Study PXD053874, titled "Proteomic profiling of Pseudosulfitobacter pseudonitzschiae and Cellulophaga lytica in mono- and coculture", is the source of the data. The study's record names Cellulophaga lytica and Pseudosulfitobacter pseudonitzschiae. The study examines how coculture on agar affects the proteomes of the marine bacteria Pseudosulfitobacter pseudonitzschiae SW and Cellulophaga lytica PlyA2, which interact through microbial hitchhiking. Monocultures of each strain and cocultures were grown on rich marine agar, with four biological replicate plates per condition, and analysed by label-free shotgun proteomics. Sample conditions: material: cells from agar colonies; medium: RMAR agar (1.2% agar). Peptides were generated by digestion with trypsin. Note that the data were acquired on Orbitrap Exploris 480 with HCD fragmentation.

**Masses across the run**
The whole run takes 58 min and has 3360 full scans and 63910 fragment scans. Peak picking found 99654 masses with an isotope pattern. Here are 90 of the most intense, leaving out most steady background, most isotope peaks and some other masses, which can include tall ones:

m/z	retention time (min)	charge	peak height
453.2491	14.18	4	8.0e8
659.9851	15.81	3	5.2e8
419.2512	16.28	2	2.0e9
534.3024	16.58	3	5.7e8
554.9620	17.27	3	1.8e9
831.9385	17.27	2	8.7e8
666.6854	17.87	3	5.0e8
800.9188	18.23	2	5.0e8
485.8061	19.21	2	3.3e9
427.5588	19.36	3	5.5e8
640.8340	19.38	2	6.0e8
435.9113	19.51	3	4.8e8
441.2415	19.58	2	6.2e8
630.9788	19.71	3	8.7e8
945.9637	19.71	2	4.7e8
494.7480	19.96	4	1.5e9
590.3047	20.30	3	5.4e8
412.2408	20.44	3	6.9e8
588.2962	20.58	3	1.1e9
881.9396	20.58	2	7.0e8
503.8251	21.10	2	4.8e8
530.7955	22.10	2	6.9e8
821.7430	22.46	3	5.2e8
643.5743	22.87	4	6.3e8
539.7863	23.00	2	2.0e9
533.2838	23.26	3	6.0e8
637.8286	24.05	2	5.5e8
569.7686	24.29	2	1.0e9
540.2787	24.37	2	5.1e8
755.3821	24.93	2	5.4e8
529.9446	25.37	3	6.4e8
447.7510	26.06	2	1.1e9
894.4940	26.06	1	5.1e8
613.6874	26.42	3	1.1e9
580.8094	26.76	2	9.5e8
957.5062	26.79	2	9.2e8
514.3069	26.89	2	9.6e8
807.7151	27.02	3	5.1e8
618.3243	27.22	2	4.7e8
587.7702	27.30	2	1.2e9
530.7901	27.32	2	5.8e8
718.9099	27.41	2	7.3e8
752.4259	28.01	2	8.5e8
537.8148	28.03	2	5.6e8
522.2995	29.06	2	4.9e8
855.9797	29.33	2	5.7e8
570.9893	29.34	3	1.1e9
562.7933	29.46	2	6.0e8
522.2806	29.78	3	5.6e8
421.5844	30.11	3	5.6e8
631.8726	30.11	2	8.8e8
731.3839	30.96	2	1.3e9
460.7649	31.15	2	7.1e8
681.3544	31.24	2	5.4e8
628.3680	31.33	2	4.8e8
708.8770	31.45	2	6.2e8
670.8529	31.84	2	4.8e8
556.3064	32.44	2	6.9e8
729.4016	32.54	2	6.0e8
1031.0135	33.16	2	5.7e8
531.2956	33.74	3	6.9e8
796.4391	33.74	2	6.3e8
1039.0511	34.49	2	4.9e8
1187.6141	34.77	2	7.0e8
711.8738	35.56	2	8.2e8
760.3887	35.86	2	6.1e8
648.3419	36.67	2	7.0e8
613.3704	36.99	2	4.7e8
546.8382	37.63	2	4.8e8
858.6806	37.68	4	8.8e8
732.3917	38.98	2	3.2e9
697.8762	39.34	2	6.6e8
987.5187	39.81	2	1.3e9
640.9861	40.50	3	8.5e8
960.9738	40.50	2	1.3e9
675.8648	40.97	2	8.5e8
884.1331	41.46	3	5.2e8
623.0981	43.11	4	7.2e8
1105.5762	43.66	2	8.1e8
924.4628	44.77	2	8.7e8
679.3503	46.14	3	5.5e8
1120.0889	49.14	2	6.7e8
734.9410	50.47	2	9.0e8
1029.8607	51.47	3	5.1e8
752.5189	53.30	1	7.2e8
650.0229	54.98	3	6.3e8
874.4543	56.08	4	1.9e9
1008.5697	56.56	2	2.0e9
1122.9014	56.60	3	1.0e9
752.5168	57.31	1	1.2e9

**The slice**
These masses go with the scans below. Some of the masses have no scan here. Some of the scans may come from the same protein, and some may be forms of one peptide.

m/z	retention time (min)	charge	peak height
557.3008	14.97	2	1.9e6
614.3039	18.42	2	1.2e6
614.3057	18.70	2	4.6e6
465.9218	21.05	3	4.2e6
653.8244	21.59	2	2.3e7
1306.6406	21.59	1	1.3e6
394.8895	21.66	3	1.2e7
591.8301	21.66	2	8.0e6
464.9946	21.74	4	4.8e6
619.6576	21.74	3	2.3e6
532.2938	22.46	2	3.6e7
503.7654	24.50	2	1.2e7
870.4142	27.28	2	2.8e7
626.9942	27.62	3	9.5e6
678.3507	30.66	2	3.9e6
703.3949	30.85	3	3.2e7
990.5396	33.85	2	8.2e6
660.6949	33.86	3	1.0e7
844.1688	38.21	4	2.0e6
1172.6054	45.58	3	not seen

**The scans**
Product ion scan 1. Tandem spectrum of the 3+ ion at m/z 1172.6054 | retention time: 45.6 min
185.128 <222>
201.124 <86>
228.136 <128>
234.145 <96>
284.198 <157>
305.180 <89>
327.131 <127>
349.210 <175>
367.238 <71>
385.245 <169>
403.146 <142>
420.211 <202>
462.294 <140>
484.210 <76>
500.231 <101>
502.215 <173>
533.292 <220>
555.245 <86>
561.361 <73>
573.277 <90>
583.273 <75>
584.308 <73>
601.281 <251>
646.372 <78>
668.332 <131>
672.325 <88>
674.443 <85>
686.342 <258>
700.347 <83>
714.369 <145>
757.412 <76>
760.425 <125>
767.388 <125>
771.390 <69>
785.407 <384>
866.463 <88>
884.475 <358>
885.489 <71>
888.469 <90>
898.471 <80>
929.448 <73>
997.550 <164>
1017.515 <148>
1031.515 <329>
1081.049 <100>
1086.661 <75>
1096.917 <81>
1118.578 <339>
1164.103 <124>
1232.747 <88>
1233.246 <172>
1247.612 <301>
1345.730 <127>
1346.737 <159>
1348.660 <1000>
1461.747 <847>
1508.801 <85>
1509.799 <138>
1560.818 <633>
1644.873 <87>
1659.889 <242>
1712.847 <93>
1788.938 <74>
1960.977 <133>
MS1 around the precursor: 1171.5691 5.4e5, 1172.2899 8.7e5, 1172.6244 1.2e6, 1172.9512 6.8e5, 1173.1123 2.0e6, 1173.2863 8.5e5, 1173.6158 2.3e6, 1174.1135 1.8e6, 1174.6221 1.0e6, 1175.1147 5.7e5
Interpretation: no confident match

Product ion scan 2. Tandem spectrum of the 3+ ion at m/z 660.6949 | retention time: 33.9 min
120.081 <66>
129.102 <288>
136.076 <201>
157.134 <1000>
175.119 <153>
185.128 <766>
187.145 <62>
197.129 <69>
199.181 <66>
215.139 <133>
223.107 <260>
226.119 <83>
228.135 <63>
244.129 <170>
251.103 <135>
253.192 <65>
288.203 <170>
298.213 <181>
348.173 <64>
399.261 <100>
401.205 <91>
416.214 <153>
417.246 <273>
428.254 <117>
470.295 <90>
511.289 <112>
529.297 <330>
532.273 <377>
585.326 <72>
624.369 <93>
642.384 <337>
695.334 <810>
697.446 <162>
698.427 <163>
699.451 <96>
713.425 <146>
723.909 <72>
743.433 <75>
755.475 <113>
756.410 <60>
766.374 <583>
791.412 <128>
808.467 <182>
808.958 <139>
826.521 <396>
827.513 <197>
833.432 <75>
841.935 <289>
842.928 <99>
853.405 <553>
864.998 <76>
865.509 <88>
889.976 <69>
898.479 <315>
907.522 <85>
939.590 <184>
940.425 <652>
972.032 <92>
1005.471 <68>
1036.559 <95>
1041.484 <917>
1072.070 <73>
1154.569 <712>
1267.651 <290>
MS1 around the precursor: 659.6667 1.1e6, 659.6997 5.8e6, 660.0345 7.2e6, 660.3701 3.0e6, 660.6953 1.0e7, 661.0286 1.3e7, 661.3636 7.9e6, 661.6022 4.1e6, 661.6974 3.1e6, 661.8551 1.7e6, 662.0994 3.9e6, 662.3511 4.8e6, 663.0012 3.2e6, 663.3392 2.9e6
Interpretation: ALLTADKIITSSAYDELR 99%
Protein: Xylose isomerase (xylA, F0RDG8)
Labelled peaks: 136.076 (Y immonium); 157.134 (a2); 175.119 (y1); 185.128 (b2); 187.145 (internal LT-CO); 197.129 (internal LT-H2O); 215.139 (internal LT); 244.129 (internal DK); 288.203 (y2); 298.213 (b3); 348.173 (y5 2+); 399.261 (b4); 401.205 (internal LTAD); 416.214 (internal TADK); 417.246 (y3); 470.295 (b5); 532.273 (y4); 585.326 (b6); 695.334 (y5); 713.425 (b7); 766.374 (y6); 791.412 (y14 2+); 833.432 (y15-NH3 2+); 841.935 (y15 2+); 853.405 (y7); 889.976 (y16-NH3 2+); 898.479 (y16 2+); 939.590 (b9); 940.425 (y8); 1041.484 (y9); 1154.569 (y10); 1267.651 (y11)

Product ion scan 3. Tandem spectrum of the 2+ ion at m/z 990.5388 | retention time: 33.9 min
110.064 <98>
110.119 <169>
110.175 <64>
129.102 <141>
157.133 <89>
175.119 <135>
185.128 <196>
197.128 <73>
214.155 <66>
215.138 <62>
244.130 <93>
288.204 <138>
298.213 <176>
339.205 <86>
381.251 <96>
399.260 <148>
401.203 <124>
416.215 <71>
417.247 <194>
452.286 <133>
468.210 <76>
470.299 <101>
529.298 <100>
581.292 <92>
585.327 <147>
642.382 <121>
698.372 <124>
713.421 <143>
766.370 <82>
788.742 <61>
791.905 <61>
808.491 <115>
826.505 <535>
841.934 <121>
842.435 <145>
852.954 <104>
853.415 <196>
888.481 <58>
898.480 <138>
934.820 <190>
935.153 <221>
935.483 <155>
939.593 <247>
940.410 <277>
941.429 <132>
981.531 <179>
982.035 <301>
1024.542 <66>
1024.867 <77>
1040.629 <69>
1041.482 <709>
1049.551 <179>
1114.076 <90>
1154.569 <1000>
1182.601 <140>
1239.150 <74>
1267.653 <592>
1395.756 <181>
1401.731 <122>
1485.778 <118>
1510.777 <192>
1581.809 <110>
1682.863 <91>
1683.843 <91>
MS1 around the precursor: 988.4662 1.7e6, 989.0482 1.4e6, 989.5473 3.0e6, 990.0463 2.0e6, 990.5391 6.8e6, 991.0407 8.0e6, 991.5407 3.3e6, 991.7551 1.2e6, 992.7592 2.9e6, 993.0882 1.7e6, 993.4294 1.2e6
The same neutral mass as scan 2, at another charge and at about the same time. Recurring here: scan 2's y3, y6, y7, y9, y10, y11, y15 2+ and y16 2+.
Interpretation: ALLTADKIITSSAYDELR 99%
Protein: Xylose isomerase (xylA, F0RDG8)
Labelled peaks: 157.133 (a2); 175.119 (y1); 185.128 (b2); 197.128 (internal LT-H2O); 215.138 (internal LT); 244.130 (internal DK); 288.204 (y2); 298.213 (b3); 381.251 (b4-H2O); 399.260 (b4); 401.203 (internal LTAD); 416.215 (internal TADK); 417.247 (y3); 452.286 (b5-H2O); 470.299 (b5); 585.327 (b6); 698.372 (y12 2+); 713.421 (b7); 766.370 (y6); 808.491 (b8-H2O); 826.505 (b8); 841.934 (y15 2+); 842.435 (y15 2+ M+1); 853.415 (y7); 898.480 (y16 2+); 939.593 (b9); 981.531 (parent-H2O 2+); 982.035 (parent-NH3 2+); 1040.629 (b10); 1041.482 (y9); 1154.569 (y10); 1267.653 (y11); 1395.756 (y12); 1510.777 (y13); 1581.809 (y14); 1682.863 (y15)

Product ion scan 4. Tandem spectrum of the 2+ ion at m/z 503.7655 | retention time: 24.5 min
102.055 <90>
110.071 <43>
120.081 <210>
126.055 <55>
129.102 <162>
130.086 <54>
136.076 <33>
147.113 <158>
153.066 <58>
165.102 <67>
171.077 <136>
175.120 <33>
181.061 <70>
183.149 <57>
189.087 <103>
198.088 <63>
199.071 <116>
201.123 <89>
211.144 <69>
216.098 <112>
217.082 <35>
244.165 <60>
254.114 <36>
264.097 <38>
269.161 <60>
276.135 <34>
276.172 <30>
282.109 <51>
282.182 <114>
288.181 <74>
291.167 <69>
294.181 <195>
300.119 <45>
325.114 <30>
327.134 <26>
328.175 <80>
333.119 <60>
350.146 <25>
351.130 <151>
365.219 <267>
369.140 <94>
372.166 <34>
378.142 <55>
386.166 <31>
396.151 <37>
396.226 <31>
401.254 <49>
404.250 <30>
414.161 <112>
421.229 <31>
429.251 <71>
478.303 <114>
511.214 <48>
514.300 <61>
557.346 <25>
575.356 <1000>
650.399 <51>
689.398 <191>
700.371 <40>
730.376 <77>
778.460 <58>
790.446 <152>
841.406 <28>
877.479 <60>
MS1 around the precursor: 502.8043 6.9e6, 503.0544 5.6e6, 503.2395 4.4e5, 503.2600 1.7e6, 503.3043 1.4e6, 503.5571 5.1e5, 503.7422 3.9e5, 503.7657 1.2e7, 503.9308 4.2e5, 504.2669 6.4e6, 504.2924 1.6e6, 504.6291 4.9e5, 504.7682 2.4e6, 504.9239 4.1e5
Interpretation: ESTNPLAFK 99%
Protein: Xylose isomerase (xylA, F0RDG8)
Labelled peaks: 102.055 (a1); 120.081 (F immonium); 129.102 (y1-H2O); 130.086 (y1-NH3); 147.113 (y1); 183.149 (internal PL-CO); 189.087 (a2); 198.088 (internal TN-H2O); 199.071 (b2-H2O); 211.144 (internal PL); 216.098 (internal TN); 217.082 (b2); 276.172 (y2-H2O); 282.182 (internal PLA); 288.181 (y5 2+); 294.181 (y2); 300.119 (b3-H2O); 365.219 (y3); 396.226 (internal NPLA); 414.161 (b4-H2O); 429.251 (internal PLAF); 478.303 (y4); 511.214 (b5-H2O); 575.356 (y5); 689.398 (y6); 790.446 (y7); 877.479 (y8)

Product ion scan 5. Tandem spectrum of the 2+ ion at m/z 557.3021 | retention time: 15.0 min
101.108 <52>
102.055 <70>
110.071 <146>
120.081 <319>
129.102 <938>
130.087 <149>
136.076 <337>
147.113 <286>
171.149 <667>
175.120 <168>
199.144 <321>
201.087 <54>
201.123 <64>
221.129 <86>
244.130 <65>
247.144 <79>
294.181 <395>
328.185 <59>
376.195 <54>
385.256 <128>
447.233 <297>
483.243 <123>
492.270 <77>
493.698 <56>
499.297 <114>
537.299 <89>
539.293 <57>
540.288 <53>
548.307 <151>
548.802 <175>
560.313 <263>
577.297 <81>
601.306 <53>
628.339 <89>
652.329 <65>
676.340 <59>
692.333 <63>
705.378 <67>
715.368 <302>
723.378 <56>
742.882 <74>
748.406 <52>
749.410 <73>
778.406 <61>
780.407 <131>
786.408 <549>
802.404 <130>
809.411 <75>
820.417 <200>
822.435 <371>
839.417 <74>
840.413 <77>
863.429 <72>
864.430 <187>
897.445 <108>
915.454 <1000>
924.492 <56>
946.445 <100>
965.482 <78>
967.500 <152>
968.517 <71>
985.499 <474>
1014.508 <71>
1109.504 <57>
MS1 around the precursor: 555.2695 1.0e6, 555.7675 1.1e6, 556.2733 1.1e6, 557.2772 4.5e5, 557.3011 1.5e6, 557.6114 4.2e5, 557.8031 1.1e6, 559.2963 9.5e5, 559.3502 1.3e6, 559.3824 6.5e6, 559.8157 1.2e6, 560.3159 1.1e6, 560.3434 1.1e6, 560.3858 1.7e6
Interpretation: KYGLDKDFK 99%
Protein: Xylose isomerase (xylA, F0RDG8)
Labelled peaks: 101.108 (a1); 120.081 (F immonium); 129.102 (y1-H2O); 130.087 (y1-NH3); 136.076 (Y immonium); 147.113 (y1); 294.181 (y2); 537.299 (y4); 577.297 (b5); 652.329 (y5); 802.404 (b7-H2O); 820.417 (b7); 822.435 (y7); 985.499 (y8)
Another precursor seems to contribute: VVEASENPIR/2 at m/z 557.30, with 175.120 (y1); 199.144 (b2); 328.185 (b3); 385.256 (y3); 499.297 (y4); 628.339 (y5); 786.408 (y7); 915.454 (y8)

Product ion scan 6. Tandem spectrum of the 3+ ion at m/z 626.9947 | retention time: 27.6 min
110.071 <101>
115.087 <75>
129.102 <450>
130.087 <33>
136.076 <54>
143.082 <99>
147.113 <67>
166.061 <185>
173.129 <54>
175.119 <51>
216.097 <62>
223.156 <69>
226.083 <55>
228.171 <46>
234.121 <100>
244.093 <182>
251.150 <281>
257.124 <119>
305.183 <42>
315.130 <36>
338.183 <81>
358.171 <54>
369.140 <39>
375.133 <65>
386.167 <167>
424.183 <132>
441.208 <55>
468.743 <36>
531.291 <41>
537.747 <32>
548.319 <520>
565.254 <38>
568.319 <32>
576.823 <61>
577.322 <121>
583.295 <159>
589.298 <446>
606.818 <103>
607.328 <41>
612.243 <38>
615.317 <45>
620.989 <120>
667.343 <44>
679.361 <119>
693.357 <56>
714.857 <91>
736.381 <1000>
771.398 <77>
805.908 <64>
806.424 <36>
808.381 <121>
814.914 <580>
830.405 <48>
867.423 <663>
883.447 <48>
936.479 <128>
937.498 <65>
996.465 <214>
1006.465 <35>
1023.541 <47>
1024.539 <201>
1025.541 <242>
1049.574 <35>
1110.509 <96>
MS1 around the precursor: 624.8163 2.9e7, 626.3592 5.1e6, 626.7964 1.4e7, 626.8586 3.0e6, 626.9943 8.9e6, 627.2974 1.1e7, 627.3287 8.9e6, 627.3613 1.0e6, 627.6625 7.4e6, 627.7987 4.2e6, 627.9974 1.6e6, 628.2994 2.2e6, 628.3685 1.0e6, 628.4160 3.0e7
Interpretation: IHSITDYLKDKMEASK 99%
Protein: Xylose isomerase (xylA, F0RDG8)
Labelled peaks: 110.071 (H immonium); 129.102 (y1-H2O); 130.087 (y1-NH3); 136.076 (Y immonium); 147.113 (y1); 223.156 (a2); 251.150 (b2); 305.183 (y3); 338.183 (b3); 468.743 (y8 2+); 589.298 (y15 3+); 606.818 (y10 2+); 620.989 (parent-H2O 3+); 667.343 (b6); 693.357 (y6); 714.857 (y12 2+); 771.398 (y13 2+); 805.908 (y14-H2O 2+); 808.381 (y7); 814.914 (y14 2+); 830.405 (b7); 883.447 (y15 2+); 936.479 (y8); 1049.574 (y9)

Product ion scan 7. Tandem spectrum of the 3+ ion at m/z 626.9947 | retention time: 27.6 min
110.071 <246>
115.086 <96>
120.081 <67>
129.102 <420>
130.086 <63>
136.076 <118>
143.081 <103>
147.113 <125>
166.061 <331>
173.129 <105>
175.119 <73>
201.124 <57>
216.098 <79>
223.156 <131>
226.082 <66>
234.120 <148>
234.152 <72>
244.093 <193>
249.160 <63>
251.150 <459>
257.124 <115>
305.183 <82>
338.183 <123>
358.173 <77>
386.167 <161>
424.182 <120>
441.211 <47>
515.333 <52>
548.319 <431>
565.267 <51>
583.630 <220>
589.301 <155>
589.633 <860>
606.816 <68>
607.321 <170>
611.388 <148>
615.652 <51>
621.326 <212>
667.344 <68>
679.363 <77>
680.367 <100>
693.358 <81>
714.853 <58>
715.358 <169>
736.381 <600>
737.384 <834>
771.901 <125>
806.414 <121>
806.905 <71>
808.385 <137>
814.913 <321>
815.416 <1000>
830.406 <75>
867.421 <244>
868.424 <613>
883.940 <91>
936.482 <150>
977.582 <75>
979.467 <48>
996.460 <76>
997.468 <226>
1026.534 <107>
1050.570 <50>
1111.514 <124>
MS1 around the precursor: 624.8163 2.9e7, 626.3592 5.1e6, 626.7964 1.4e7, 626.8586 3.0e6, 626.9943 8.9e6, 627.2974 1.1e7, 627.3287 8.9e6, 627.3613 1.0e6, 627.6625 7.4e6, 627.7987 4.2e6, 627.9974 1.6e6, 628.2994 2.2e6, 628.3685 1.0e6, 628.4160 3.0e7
Same precursor as scan 6 and at about the same time. Shared peaks include scan 6's y3, y6, y7, y8, y10 2+, y12 2+, y14 2+ and y15 3+.
Interpretation: IHSITDYLKDKMEASK 99%
Protein: Xylose isomerase (xylA, F0RDG8)
Labelled peaks: 110.071 (H immonium); 129.102 (y1-H2O); 130.086 (y1-NH3); 136.076 (Y immonium); 147.113 (y1); 223.156 (a2); 251.150 (b2); 305.183 (y3); 338.183 (b3); 565.267 (y5); 589.301 (y15 3+); 606.816 (y10 2+); 621.326 (parent-NH3 3+); 667.344 (b6); 693.358 (y6); 714.853 (y12 2+); 808.385 (y7); 814.913 (y14 2+); 830.406 (b7); 936.482 (y8)

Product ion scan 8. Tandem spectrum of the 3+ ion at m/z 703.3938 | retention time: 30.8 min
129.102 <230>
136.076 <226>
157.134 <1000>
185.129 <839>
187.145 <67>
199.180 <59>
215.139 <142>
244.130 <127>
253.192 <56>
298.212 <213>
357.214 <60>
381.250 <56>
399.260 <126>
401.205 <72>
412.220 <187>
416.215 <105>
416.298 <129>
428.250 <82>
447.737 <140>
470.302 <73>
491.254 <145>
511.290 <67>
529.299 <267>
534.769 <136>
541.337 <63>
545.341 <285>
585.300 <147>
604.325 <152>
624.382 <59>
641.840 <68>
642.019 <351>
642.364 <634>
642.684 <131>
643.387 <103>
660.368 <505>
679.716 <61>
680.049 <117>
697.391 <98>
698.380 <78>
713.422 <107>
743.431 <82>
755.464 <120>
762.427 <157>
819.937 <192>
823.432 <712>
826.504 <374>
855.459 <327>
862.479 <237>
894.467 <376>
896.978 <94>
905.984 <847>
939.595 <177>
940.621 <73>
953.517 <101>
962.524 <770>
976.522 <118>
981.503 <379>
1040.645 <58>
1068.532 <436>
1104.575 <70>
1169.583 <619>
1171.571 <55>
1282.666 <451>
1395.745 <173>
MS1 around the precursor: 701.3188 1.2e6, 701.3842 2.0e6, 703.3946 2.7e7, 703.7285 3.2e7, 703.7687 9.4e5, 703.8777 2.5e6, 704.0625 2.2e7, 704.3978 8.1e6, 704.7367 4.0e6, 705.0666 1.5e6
Relative to scan 3, the neutral mass is about 128.10 Da heavier. Shared peaks include that scan's b2, b3, b4, b5, b7, b8, b9 and b10. Shifted by that mass: scan 3's y2 to 416.298 (y3 here), y3 to 545.341 (y4 here), y6 to 894.467 (y7 here), y7 to 981.503 (y8 here), y9 to 1169.583 (y10 here).
Interpretation: ALLTADKIITSSAYDELRK 99%
Protein: Xylose isomerase (xylA, F0RDG8)
Labelled peaks: 129.102 (y1-H2O); 136.076 (Y immonium); 157.134 (a2); 185.129 (b2); 187.145 (internal LT-CO); 215.139 (internal LT); 244.130 (internal DK); 298.212 (b3); 357.214 (b7 2+); 381.250 (b4-H2O); 399.260 (b4); 401.205 (internal LTAD); 412.220 (y6 2+); 416.215 (internal TADK); 416.298 (y3); 428.250 (internal ADKI); 447.737 (y7 2+); 470.302 (b5); 491.254 (y8 2+); 534.769 (y9 2+); 545.341 (y4); 585.300 (y10 2+); 604.325 (y16 3+); 641.840 (y11 2+); 642.019 (y17 3+); 642.364 (y5-H2O); 660.368 (y5); 679.716 (y18 3+); 680.049 (y18 3+ M+1); 697.391 (parent-H2O 3+); 698.380 (y12 2+); 713.422 (b7); 762.427 (y13 2+); 819.937 (y14 2+); 823.432 (y6); 826.504 (b8); 855.459 (y15 2+); 894.467 (y7); 896.978 (y16-H2O 2+); 905.984 (y16 2+); 939.595 (b9); 953.517 (y17-H2O 2+); 962.524 (y17 2+); 981.503 (y8); 1040.645 (b10); 1068.532 (y9); 1169.583 (y10); 1282.666 (y11); 1395.745 (y12)

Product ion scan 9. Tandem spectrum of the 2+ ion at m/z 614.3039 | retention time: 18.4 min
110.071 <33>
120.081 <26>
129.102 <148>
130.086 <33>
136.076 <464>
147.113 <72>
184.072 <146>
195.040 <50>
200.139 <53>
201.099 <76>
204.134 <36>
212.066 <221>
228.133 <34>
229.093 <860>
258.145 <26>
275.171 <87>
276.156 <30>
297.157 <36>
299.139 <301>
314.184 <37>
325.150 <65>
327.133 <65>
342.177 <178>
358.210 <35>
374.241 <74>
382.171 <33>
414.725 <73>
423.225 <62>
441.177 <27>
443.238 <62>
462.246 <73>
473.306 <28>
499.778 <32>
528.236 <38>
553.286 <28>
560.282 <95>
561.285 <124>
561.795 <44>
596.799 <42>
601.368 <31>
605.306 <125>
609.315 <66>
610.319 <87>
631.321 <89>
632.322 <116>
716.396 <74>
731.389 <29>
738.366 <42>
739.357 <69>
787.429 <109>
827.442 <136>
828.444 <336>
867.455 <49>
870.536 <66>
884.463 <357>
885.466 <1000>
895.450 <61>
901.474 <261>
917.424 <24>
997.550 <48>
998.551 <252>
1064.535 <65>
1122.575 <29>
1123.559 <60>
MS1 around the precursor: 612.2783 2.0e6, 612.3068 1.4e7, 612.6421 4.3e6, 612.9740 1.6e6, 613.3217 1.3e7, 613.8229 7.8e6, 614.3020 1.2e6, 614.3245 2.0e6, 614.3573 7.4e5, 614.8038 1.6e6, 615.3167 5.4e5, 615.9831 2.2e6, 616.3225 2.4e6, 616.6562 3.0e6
Interpretation: YYNADQVVAGK 99%
Protein: Xylose isomerase (xylA, F0RDG8)
Labelled peaks: 129.102 (y1-H2O); 130.086 (y1-NH3); 136.076 (Y immonium); 147.113 (y1); 204.134 (y2); 228.133 (internal VAG); 258.145 (y3-NH3); 275.171 (y3); 299.139 (a2); 327.133 (b2); 374.241 (y4); 441.177 (b3); 473.306 (y5); 601.368 (y6); 605.306 (parent-H2O 2+); 716.396 (y7); 787.429 (y8); 901.474 (y9); 1064.535 (y10)
Another precursor seems to contribute: NNIGPVAHFEK/2 at m/z 613.32, with 229.093 (b2); 276.156 (y2); 342.177 (b3); 423.225 (y3); 560.282 (y4); 631.321 (y5); 827.442 (y7); 884.463 (y8); 997.550 (y9)

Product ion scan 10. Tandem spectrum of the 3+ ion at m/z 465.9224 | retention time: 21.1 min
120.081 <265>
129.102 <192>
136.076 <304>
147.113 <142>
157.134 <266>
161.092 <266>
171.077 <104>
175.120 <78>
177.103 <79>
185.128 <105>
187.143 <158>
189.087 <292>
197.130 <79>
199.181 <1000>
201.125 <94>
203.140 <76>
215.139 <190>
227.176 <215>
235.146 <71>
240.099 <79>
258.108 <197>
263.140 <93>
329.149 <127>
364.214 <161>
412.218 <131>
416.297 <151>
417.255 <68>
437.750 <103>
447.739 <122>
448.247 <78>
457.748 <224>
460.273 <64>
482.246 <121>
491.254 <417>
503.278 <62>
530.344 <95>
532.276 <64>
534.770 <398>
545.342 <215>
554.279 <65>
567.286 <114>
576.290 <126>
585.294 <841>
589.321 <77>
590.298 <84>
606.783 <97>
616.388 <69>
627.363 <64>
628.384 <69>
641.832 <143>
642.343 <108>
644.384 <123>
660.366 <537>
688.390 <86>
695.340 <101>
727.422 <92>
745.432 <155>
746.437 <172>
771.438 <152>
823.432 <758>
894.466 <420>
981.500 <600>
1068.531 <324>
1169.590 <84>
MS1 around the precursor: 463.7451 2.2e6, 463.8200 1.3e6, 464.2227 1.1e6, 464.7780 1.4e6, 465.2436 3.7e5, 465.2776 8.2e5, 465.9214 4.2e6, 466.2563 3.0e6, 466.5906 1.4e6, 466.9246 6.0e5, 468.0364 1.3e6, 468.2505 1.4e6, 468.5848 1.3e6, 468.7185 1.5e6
Compared with scan 8, the neutral mass is about 712.41 Da lighter. Recurring here: scan 8's y7 2+, y8, y8 2+, y9, y9 2+, y10, y10 2+ and y11 2+. Moved by the same mass: that scan's b9 to 227.176 (b2 here).
Interpretation: IITSSAYDELRK 99%
Protein: Xylose isomerase (xylA, F0RDG8)
Labelled peaks: 129.102 (y1-H2O); 136.076 (Y immonium); 147.113 (y1); 161.092 (internal TS-CO); 171.077 (internal TS-H2O); 187.143 (internal IT-CO); 189.087 (internal TS); 197.130 (internal IT-H2O); 199.181 (a2); 215.139 (internal IT); 227.176 (b2); 412.218 (y6 2+); 416.297 (y3); 447.739 (y7 2+); 482.246 (y8-H2O 2+); 491.254 (y8 2+); 534.770 (y9 2+); 545.342 (y4); 576.290 (y10-H2O 2+); 585.294 (y10 2+); 641.832 (y11 2+); 660.366 (y5); 823.432 (y6); 894.466 (y7); 981.500 (y8); 1068.531 (y9); 1169.590 (y10)

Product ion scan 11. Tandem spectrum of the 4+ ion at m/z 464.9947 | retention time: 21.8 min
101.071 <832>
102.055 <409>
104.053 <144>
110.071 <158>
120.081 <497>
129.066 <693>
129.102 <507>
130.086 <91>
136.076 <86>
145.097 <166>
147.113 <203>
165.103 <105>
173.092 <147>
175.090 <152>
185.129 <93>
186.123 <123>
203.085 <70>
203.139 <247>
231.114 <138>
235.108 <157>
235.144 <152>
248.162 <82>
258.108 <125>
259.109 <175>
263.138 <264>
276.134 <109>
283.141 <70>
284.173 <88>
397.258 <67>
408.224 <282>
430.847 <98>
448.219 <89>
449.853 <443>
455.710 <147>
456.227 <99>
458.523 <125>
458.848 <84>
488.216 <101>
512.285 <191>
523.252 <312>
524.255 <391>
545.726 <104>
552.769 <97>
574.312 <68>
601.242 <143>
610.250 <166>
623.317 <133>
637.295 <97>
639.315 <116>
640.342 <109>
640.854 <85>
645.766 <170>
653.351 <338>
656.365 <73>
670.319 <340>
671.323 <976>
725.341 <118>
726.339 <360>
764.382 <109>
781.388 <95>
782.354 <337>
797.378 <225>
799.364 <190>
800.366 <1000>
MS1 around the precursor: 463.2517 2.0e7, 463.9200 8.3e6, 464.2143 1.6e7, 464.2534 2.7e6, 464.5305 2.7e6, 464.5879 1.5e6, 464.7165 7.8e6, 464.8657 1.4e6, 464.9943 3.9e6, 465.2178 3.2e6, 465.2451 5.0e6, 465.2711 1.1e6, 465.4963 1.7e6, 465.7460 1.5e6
Interpretation: GKDFEDGKLNLQDLHK 90%
Protein: Xylose isomerase (xylA, F0RDG8)
Labelled peaks: 101.071 (Q immonium); 102.055 (E immonium); 110.071 (H immonium); 120.081 (F immonium); 129.102 (y1-H2O); 130.086 (y1-NH3); 147.113 (y1); 186.123 (b2); 283.141 (b3-H2O); 284.173 (y2); 397.258 (y3); 448.219 (b4); 512.285 (y4); 552.769 (b10 2+); 623.317 (y5-NH3); 640.342 (y5); 640.854 (y11 2+)
Another precursor seems to contribute: GAEFDGGFK/2 at m/z 464.21, with 129.066 (b2); 258.108 (b3); 408.224 (y4); 523.252 (y5); 670.319 (y6); 799.364 (y7)

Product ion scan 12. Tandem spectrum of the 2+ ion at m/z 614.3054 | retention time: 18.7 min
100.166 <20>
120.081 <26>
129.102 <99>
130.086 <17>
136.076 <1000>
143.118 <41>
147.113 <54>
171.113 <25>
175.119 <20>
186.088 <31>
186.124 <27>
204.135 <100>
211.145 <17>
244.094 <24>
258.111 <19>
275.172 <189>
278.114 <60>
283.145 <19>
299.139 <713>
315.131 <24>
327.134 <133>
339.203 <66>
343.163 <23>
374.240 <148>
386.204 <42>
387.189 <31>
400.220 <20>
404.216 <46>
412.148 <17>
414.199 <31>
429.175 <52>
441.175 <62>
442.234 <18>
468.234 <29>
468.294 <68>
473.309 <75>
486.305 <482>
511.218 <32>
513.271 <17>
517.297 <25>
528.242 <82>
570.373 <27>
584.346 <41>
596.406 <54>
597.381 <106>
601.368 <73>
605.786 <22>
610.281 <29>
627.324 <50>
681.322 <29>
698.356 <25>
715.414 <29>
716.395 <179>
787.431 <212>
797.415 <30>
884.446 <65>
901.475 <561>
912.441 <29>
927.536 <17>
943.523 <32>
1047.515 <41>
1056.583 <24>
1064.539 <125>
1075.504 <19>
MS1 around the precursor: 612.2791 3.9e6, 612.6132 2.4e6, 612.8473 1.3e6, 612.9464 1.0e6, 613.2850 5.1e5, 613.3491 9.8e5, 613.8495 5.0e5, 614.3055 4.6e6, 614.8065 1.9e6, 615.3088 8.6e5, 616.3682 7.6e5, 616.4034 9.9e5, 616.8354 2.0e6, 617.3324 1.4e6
Same precursor as scan 9 and at about the same time. Recurring here: that scan's y3, y4, y5, y6, y7, y8, y9 and y10.
Interpretation: YYNADQVVAGK 99%
Protein: Xylose isomerase (xylA, F0RDG8)
Labelled peaks: 129.102 (y1-H2O); 130.086 (y1-NH3); 136.076 (Y immonium); 143.118 (internal VA-CO); 147.113 (y1); 171.113 (internal VA); 186.088 (internal NA); 186.124 (y2-H2O); 204.135 (y2); 244.094 (internal DQ); 275.172 (y3); 278.114 (internal YN); 299.139 (a2); 315.131 (internal ADQ); 327.134 (b2); 343.163 (internal DQV); 374.240 (y4); 414.199 (internal ADQV); 429.175 (internal NADQ); 441.175 (b3); 442.234 (y9-H2O 2+); 473.309 (y5); 584.346 (y6-NH3); 601.368 (y6); 605.786 (parent-NH3 2+); 716.395 (y7); 787.431 (y8); 884.446 (y9-NH3); 901.475 (y9); 1047.515 (y10-NH3); 1064.539 (y10)

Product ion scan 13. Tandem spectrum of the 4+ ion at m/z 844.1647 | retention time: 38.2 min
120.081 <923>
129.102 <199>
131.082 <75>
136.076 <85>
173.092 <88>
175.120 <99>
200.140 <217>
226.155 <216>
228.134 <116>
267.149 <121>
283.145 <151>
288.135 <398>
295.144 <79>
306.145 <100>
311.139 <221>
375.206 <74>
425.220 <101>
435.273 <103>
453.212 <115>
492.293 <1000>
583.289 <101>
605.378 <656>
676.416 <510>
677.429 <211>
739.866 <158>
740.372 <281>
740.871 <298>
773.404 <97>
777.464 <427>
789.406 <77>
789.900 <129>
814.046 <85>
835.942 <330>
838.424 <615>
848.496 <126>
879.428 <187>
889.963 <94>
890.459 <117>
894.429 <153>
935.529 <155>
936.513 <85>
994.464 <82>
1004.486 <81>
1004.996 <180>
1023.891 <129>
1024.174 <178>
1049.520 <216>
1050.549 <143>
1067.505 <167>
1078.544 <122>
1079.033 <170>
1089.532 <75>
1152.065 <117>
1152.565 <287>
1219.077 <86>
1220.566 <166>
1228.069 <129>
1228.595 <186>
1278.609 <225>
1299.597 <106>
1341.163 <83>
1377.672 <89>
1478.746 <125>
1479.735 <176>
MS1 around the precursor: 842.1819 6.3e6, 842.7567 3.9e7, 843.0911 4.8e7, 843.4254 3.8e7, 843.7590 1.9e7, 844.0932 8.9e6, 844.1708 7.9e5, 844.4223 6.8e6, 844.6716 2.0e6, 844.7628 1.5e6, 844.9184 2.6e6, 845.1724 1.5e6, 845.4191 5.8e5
Interpretation: GTFFIEPKPMEPMKHQYDFDSATAIGFLR 90%
Protein: Xylose isomerase (xylA, F0RDG8)
Labelled peaks: 120.081 (F immonium); 131.082 (a2); 136.076 (Y immonium); 175.120 (y1); 288.135 (b3-H2O); 306.145 (b3); 425.220 (a4); 435.273 (y3); 453.212 (b4); 492.293 (y4); 583.289 (internal PKPME); 605.378 (y5); 676.416 (y6); 777.464 (y7); 848.496 (y8); 935.529 (y9); 1050.549 (y10); 1219.077 (y21-NH3 2+)

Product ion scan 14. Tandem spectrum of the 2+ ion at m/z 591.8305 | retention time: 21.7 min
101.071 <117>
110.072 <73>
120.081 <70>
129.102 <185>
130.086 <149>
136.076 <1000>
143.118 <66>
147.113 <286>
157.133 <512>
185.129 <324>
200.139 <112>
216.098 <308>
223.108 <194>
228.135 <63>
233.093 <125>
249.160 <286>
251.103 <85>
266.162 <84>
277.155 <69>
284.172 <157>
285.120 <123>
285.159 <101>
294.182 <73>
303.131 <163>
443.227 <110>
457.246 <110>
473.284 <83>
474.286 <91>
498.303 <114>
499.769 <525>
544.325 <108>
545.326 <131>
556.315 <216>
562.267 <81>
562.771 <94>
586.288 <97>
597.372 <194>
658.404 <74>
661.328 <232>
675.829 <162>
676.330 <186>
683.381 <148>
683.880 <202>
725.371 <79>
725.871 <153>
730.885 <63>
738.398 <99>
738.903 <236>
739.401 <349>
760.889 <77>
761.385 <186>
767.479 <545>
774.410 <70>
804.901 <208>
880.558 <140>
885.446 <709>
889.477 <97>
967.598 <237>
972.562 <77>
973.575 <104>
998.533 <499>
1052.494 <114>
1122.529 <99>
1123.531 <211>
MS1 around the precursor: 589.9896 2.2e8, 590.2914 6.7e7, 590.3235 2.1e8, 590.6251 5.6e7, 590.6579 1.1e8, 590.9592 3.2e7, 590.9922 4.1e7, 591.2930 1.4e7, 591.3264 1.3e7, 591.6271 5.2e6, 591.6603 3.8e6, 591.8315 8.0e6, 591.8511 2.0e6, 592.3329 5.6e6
Interpretation: ALIGNKEYFK 99%
Protein: Xylose isomerase (xylA, F0RDG8)
Labelled peaks: 120.081 (F immonium); 129.102 (y1-H2O); 130.086 (y1-NH3); 136.076 (Y immonium); 147.113 (y1); 157.133 (a2); 185.129 (b2); 277.155 (y2-NH3); 285.159 (internal IGN); 294.182 (y2); 443.227 (y7 2+); 457.246 (y3); 499.769 (y8 2+); 556.315 (y9 2+); 586.288 (y4); 597.372 (b6); 885.446 (y7); 889.477 (b8); 998.533 (y8)

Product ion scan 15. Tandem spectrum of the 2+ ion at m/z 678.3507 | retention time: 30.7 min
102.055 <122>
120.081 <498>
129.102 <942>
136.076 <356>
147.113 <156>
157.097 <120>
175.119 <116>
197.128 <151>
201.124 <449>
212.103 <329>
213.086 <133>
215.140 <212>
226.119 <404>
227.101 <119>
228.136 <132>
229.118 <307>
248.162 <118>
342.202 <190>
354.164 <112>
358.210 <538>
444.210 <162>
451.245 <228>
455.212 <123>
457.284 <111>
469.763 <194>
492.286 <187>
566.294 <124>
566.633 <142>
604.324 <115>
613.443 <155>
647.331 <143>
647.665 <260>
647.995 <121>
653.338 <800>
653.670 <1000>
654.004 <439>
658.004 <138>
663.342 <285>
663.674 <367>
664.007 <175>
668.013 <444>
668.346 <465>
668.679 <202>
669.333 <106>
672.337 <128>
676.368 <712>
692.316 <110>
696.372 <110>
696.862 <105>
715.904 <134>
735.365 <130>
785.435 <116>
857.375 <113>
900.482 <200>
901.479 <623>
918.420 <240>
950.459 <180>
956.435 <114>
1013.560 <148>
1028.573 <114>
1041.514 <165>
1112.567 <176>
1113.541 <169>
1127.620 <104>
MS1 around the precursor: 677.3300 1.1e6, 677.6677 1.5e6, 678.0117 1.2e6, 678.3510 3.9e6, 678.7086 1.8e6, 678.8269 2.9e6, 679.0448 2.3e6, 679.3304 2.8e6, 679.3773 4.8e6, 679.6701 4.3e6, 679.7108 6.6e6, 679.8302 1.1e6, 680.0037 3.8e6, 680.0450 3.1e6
Interpretation: DKADAAFEFITK 50%
Protein: Xylose isomerase (xylA, F0RDG8), if the peptide is right
Labelled peaks: 102.055 (E immonium); 120.081 (F immonium); 129.102 (y1-H2O); 147.113 (y1); 226.119 (b2-H2O); 227.101 (b2-NH3); 248.162 (y2); 669.333 (parent-H2O 2+); 1041.514 (y9); 1112.567 (y10)

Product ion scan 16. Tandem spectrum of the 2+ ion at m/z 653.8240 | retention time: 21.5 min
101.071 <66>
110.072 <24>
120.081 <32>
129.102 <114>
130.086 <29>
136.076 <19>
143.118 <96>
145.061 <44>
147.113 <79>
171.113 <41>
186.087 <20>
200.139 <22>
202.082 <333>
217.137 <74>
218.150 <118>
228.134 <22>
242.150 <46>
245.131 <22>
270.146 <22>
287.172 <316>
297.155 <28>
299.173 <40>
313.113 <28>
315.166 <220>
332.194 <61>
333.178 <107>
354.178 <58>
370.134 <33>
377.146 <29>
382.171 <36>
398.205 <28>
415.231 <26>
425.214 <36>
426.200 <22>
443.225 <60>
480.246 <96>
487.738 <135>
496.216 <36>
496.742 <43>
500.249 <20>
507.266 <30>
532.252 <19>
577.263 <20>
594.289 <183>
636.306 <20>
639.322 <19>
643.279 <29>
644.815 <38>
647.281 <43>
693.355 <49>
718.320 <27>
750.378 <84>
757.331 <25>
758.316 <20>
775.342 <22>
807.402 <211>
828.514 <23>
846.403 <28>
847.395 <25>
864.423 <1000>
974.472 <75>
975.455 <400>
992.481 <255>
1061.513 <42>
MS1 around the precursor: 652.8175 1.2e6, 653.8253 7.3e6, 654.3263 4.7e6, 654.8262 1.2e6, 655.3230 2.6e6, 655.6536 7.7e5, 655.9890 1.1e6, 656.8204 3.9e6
Interpretation: SGGLQGGGVNFDAK 99%
Protein: Xylose isomerase (xylA, F0RDG8)
Labelled peaks: 101.071 (Q immonium); 120.081 (F immonium); 129.102 (y1-H2O); 130.086 (y1-NH3); 143.118 (internal GL-CO); 145.061 (b2); 147.113 (y1); 171.113 (internal GL); 186.087 (internal QG); 200.139 (y2-H2O); 202.082 (b3); 218.150 (y2); 228.134 (internal GGL); 242.150 (internal LQ); 287.172 (a4); 297.155 (b4-H2O); 299.173 (internal GLQ); 315.166 (b4); 333.178 (y3); 377.146 (internal NFD); 415.231 (a5); 425.214 (b5-H2O); 426.200 (b5-NH3); 443.225 (b5); 480.246 (y4); 487.738 (y10-H2O 2+); 496.742 (y10 2+); 500.249 (b6); 577.263 (y5-NH3); 594.289 (y5); 644.815 (parent-H2O 2+); 693.355 (y6); 750.378 (y7); 807.402 (y8); 846.403 (y9-H2O); 847.395 (y9-NH3); 864.423 (y9); 974.472 (b11); 975.455 (y10-NH3); 992.481 (y10)

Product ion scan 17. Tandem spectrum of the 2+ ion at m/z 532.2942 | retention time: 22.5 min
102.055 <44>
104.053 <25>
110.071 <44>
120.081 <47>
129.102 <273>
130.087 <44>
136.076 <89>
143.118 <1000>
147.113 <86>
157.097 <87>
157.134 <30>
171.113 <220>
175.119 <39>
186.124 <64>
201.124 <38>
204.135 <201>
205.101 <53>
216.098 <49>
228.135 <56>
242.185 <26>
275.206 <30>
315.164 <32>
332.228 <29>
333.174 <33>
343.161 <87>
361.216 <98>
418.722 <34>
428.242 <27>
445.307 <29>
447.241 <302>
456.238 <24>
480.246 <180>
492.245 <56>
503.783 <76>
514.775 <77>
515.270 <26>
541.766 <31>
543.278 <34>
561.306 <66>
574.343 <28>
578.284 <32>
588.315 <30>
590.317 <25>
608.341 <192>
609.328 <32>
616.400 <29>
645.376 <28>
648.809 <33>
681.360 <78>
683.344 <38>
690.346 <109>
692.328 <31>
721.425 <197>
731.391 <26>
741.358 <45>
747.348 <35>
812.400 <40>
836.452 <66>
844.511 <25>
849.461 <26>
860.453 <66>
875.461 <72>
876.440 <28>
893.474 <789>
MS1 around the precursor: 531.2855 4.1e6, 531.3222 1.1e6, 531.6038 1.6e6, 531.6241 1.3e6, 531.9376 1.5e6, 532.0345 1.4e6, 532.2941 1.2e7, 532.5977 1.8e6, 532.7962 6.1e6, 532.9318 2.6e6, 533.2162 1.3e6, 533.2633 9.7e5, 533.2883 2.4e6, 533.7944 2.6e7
Interpretation: GIGDIKFEGK 99%
Protein: Xylose isomerase (xylA, F0RDG8)
Labelled peaks: 102.055 (E immonium); 120.081 (F immonium); 129.102 (y1-H2O); 130.087 (y1-NH3); 143.118 (a2); 147.113 (y1); 171.113 (b2); 186.124 (y2-H2O); 204.135 (y2); 228.135 (b3); 242.185 (internal IK); 315.164 (y3-H2O); 333.174 (y3); 343.161 (b4); 361.216 (y6 2+); 447.241 (y8 2+); 480.246 (y4); 503.783 (y9 2+); 608.341 (y5); 721.425 (y6); 836.452 (y7); 860.453 (b8); 875.461 (y8-H2O); 876.440 (y8-NH3); 893.474 (y8)

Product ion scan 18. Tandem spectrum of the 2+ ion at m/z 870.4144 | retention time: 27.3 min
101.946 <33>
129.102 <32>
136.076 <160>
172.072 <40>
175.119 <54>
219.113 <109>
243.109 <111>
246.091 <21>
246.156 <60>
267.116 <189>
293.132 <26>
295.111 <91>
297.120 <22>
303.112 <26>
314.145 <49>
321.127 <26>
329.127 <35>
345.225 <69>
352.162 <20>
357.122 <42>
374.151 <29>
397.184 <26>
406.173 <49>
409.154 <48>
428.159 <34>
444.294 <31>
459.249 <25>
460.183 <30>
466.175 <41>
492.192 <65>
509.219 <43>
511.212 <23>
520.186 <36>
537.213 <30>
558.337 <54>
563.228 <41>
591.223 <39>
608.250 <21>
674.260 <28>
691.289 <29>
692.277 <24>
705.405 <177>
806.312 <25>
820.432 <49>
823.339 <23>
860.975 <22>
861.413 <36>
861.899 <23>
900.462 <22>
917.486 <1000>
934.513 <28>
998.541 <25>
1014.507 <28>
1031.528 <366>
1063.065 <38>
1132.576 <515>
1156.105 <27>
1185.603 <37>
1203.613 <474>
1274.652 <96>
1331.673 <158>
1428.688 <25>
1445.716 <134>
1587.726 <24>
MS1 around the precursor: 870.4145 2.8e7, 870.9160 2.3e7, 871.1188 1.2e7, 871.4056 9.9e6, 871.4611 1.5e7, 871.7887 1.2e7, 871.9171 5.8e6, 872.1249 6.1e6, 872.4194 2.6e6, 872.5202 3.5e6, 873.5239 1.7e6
Interpretation: YMNGAATNPDFNVVAR 99%
Protein: Xylose isomerase (xylA, F0RDG8)
Labelled peaks: 136.076 (Y immonium); 172.072 (internal NG); 175.119 (y1); 243.109 (internal NGA); 246.091 (internal MN); 246.156 (y2); 267.116 (a2); 295.111 (b2); 303.112 (internal MNG); 314.145 (internal NGAA); 345.225 (y3); 374.151 (internal MNGA); 409.154 (b3); 444.294 (y4); 459.249 (y8 2+); 466.175 (b4); 509.219 (a5); 520.186 (b5-NH3); 537.213 (b5); 558.337 (y5); 591.223 (b6-NH3); 608.250 (b6); 691.289 (b7-H2O); 692.277 (b7-NH3); 705.405 (y6); 806.312 (b8-NH3); 820.432 (y7); 823.339 (b8); 861.413 (parent-H2O 2+); 861.899 (parent-NH3 2+); 900.462 (y8-NH3); 917.486 (y8); 1014.507 (y9-NH3); 1031.528 (y9); 1132.576 (y10); 1185.603 (y11-H2O); 1203.613 (y11); 1274.652 (y12); 1331.673 (y13); 1428.688 (y14-NH3); 1445.716 (y14)

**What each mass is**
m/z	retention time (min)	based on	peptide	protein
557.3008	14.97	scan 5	KYGLDKDFK	xylA
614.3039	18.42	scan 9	YYNADQVVAGK	xylA
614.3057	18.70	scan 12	YYNADQVVAGK	xylA
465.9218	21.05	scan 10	IITSSAYDELRK	xylA
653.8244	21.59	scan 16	SGGLQGGGVNFDAK	xylA
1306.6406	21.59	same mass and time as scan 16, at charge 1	SGGLQGGGVNFDAK	xylA
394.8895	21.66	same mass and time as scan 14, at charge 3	ALIGNKEYFK	xylA
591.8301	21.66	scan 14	ALIGNKEYFK	xylA
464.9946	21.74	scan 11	GKDFEDGKLNLQDLHK	xylA
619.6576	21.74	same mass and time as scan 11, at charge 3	GKDFEDGKLNLQDLHK	xylA
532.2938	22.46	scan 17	GIGDIKFEGK	xylA
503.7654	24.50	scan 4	ESTNPLAFK	xylA
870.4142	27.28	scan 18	YMNGAATNPDFNVVAR	xylA
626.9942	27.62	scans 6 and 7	IHSITDYLKDKMEASK	xylA
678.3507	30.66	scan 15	DKADAAFEFITK (uncertain)	xylA, if the peptide is right
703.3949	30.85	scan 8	ALLTADKIITSSAYDELRK	xylA
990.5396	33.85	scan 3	ALLTADKIITSSAYDELR	xylA
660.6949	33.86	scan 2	ALLTADKIITSSAYDELR	xylA
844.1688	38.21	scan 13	GTFFIEPKPMEPMKHQYDFDSATAIGFLR	xylA
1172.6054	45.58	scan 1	unknown	-

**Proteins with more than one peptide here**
- Scans 2, 3, 4, 5, 6, 7, 8, 9, 10, 11, 12, 13, 14, 16, 17 and 18: 13 peptides of Xylose isomerase (xylA, F0RDG8). These scans cover residues 2-41, 124-139, 155-170, 232-269, 333-346, 371-389 and 400-415 of its 441 residues. Scan 15 may belong here too.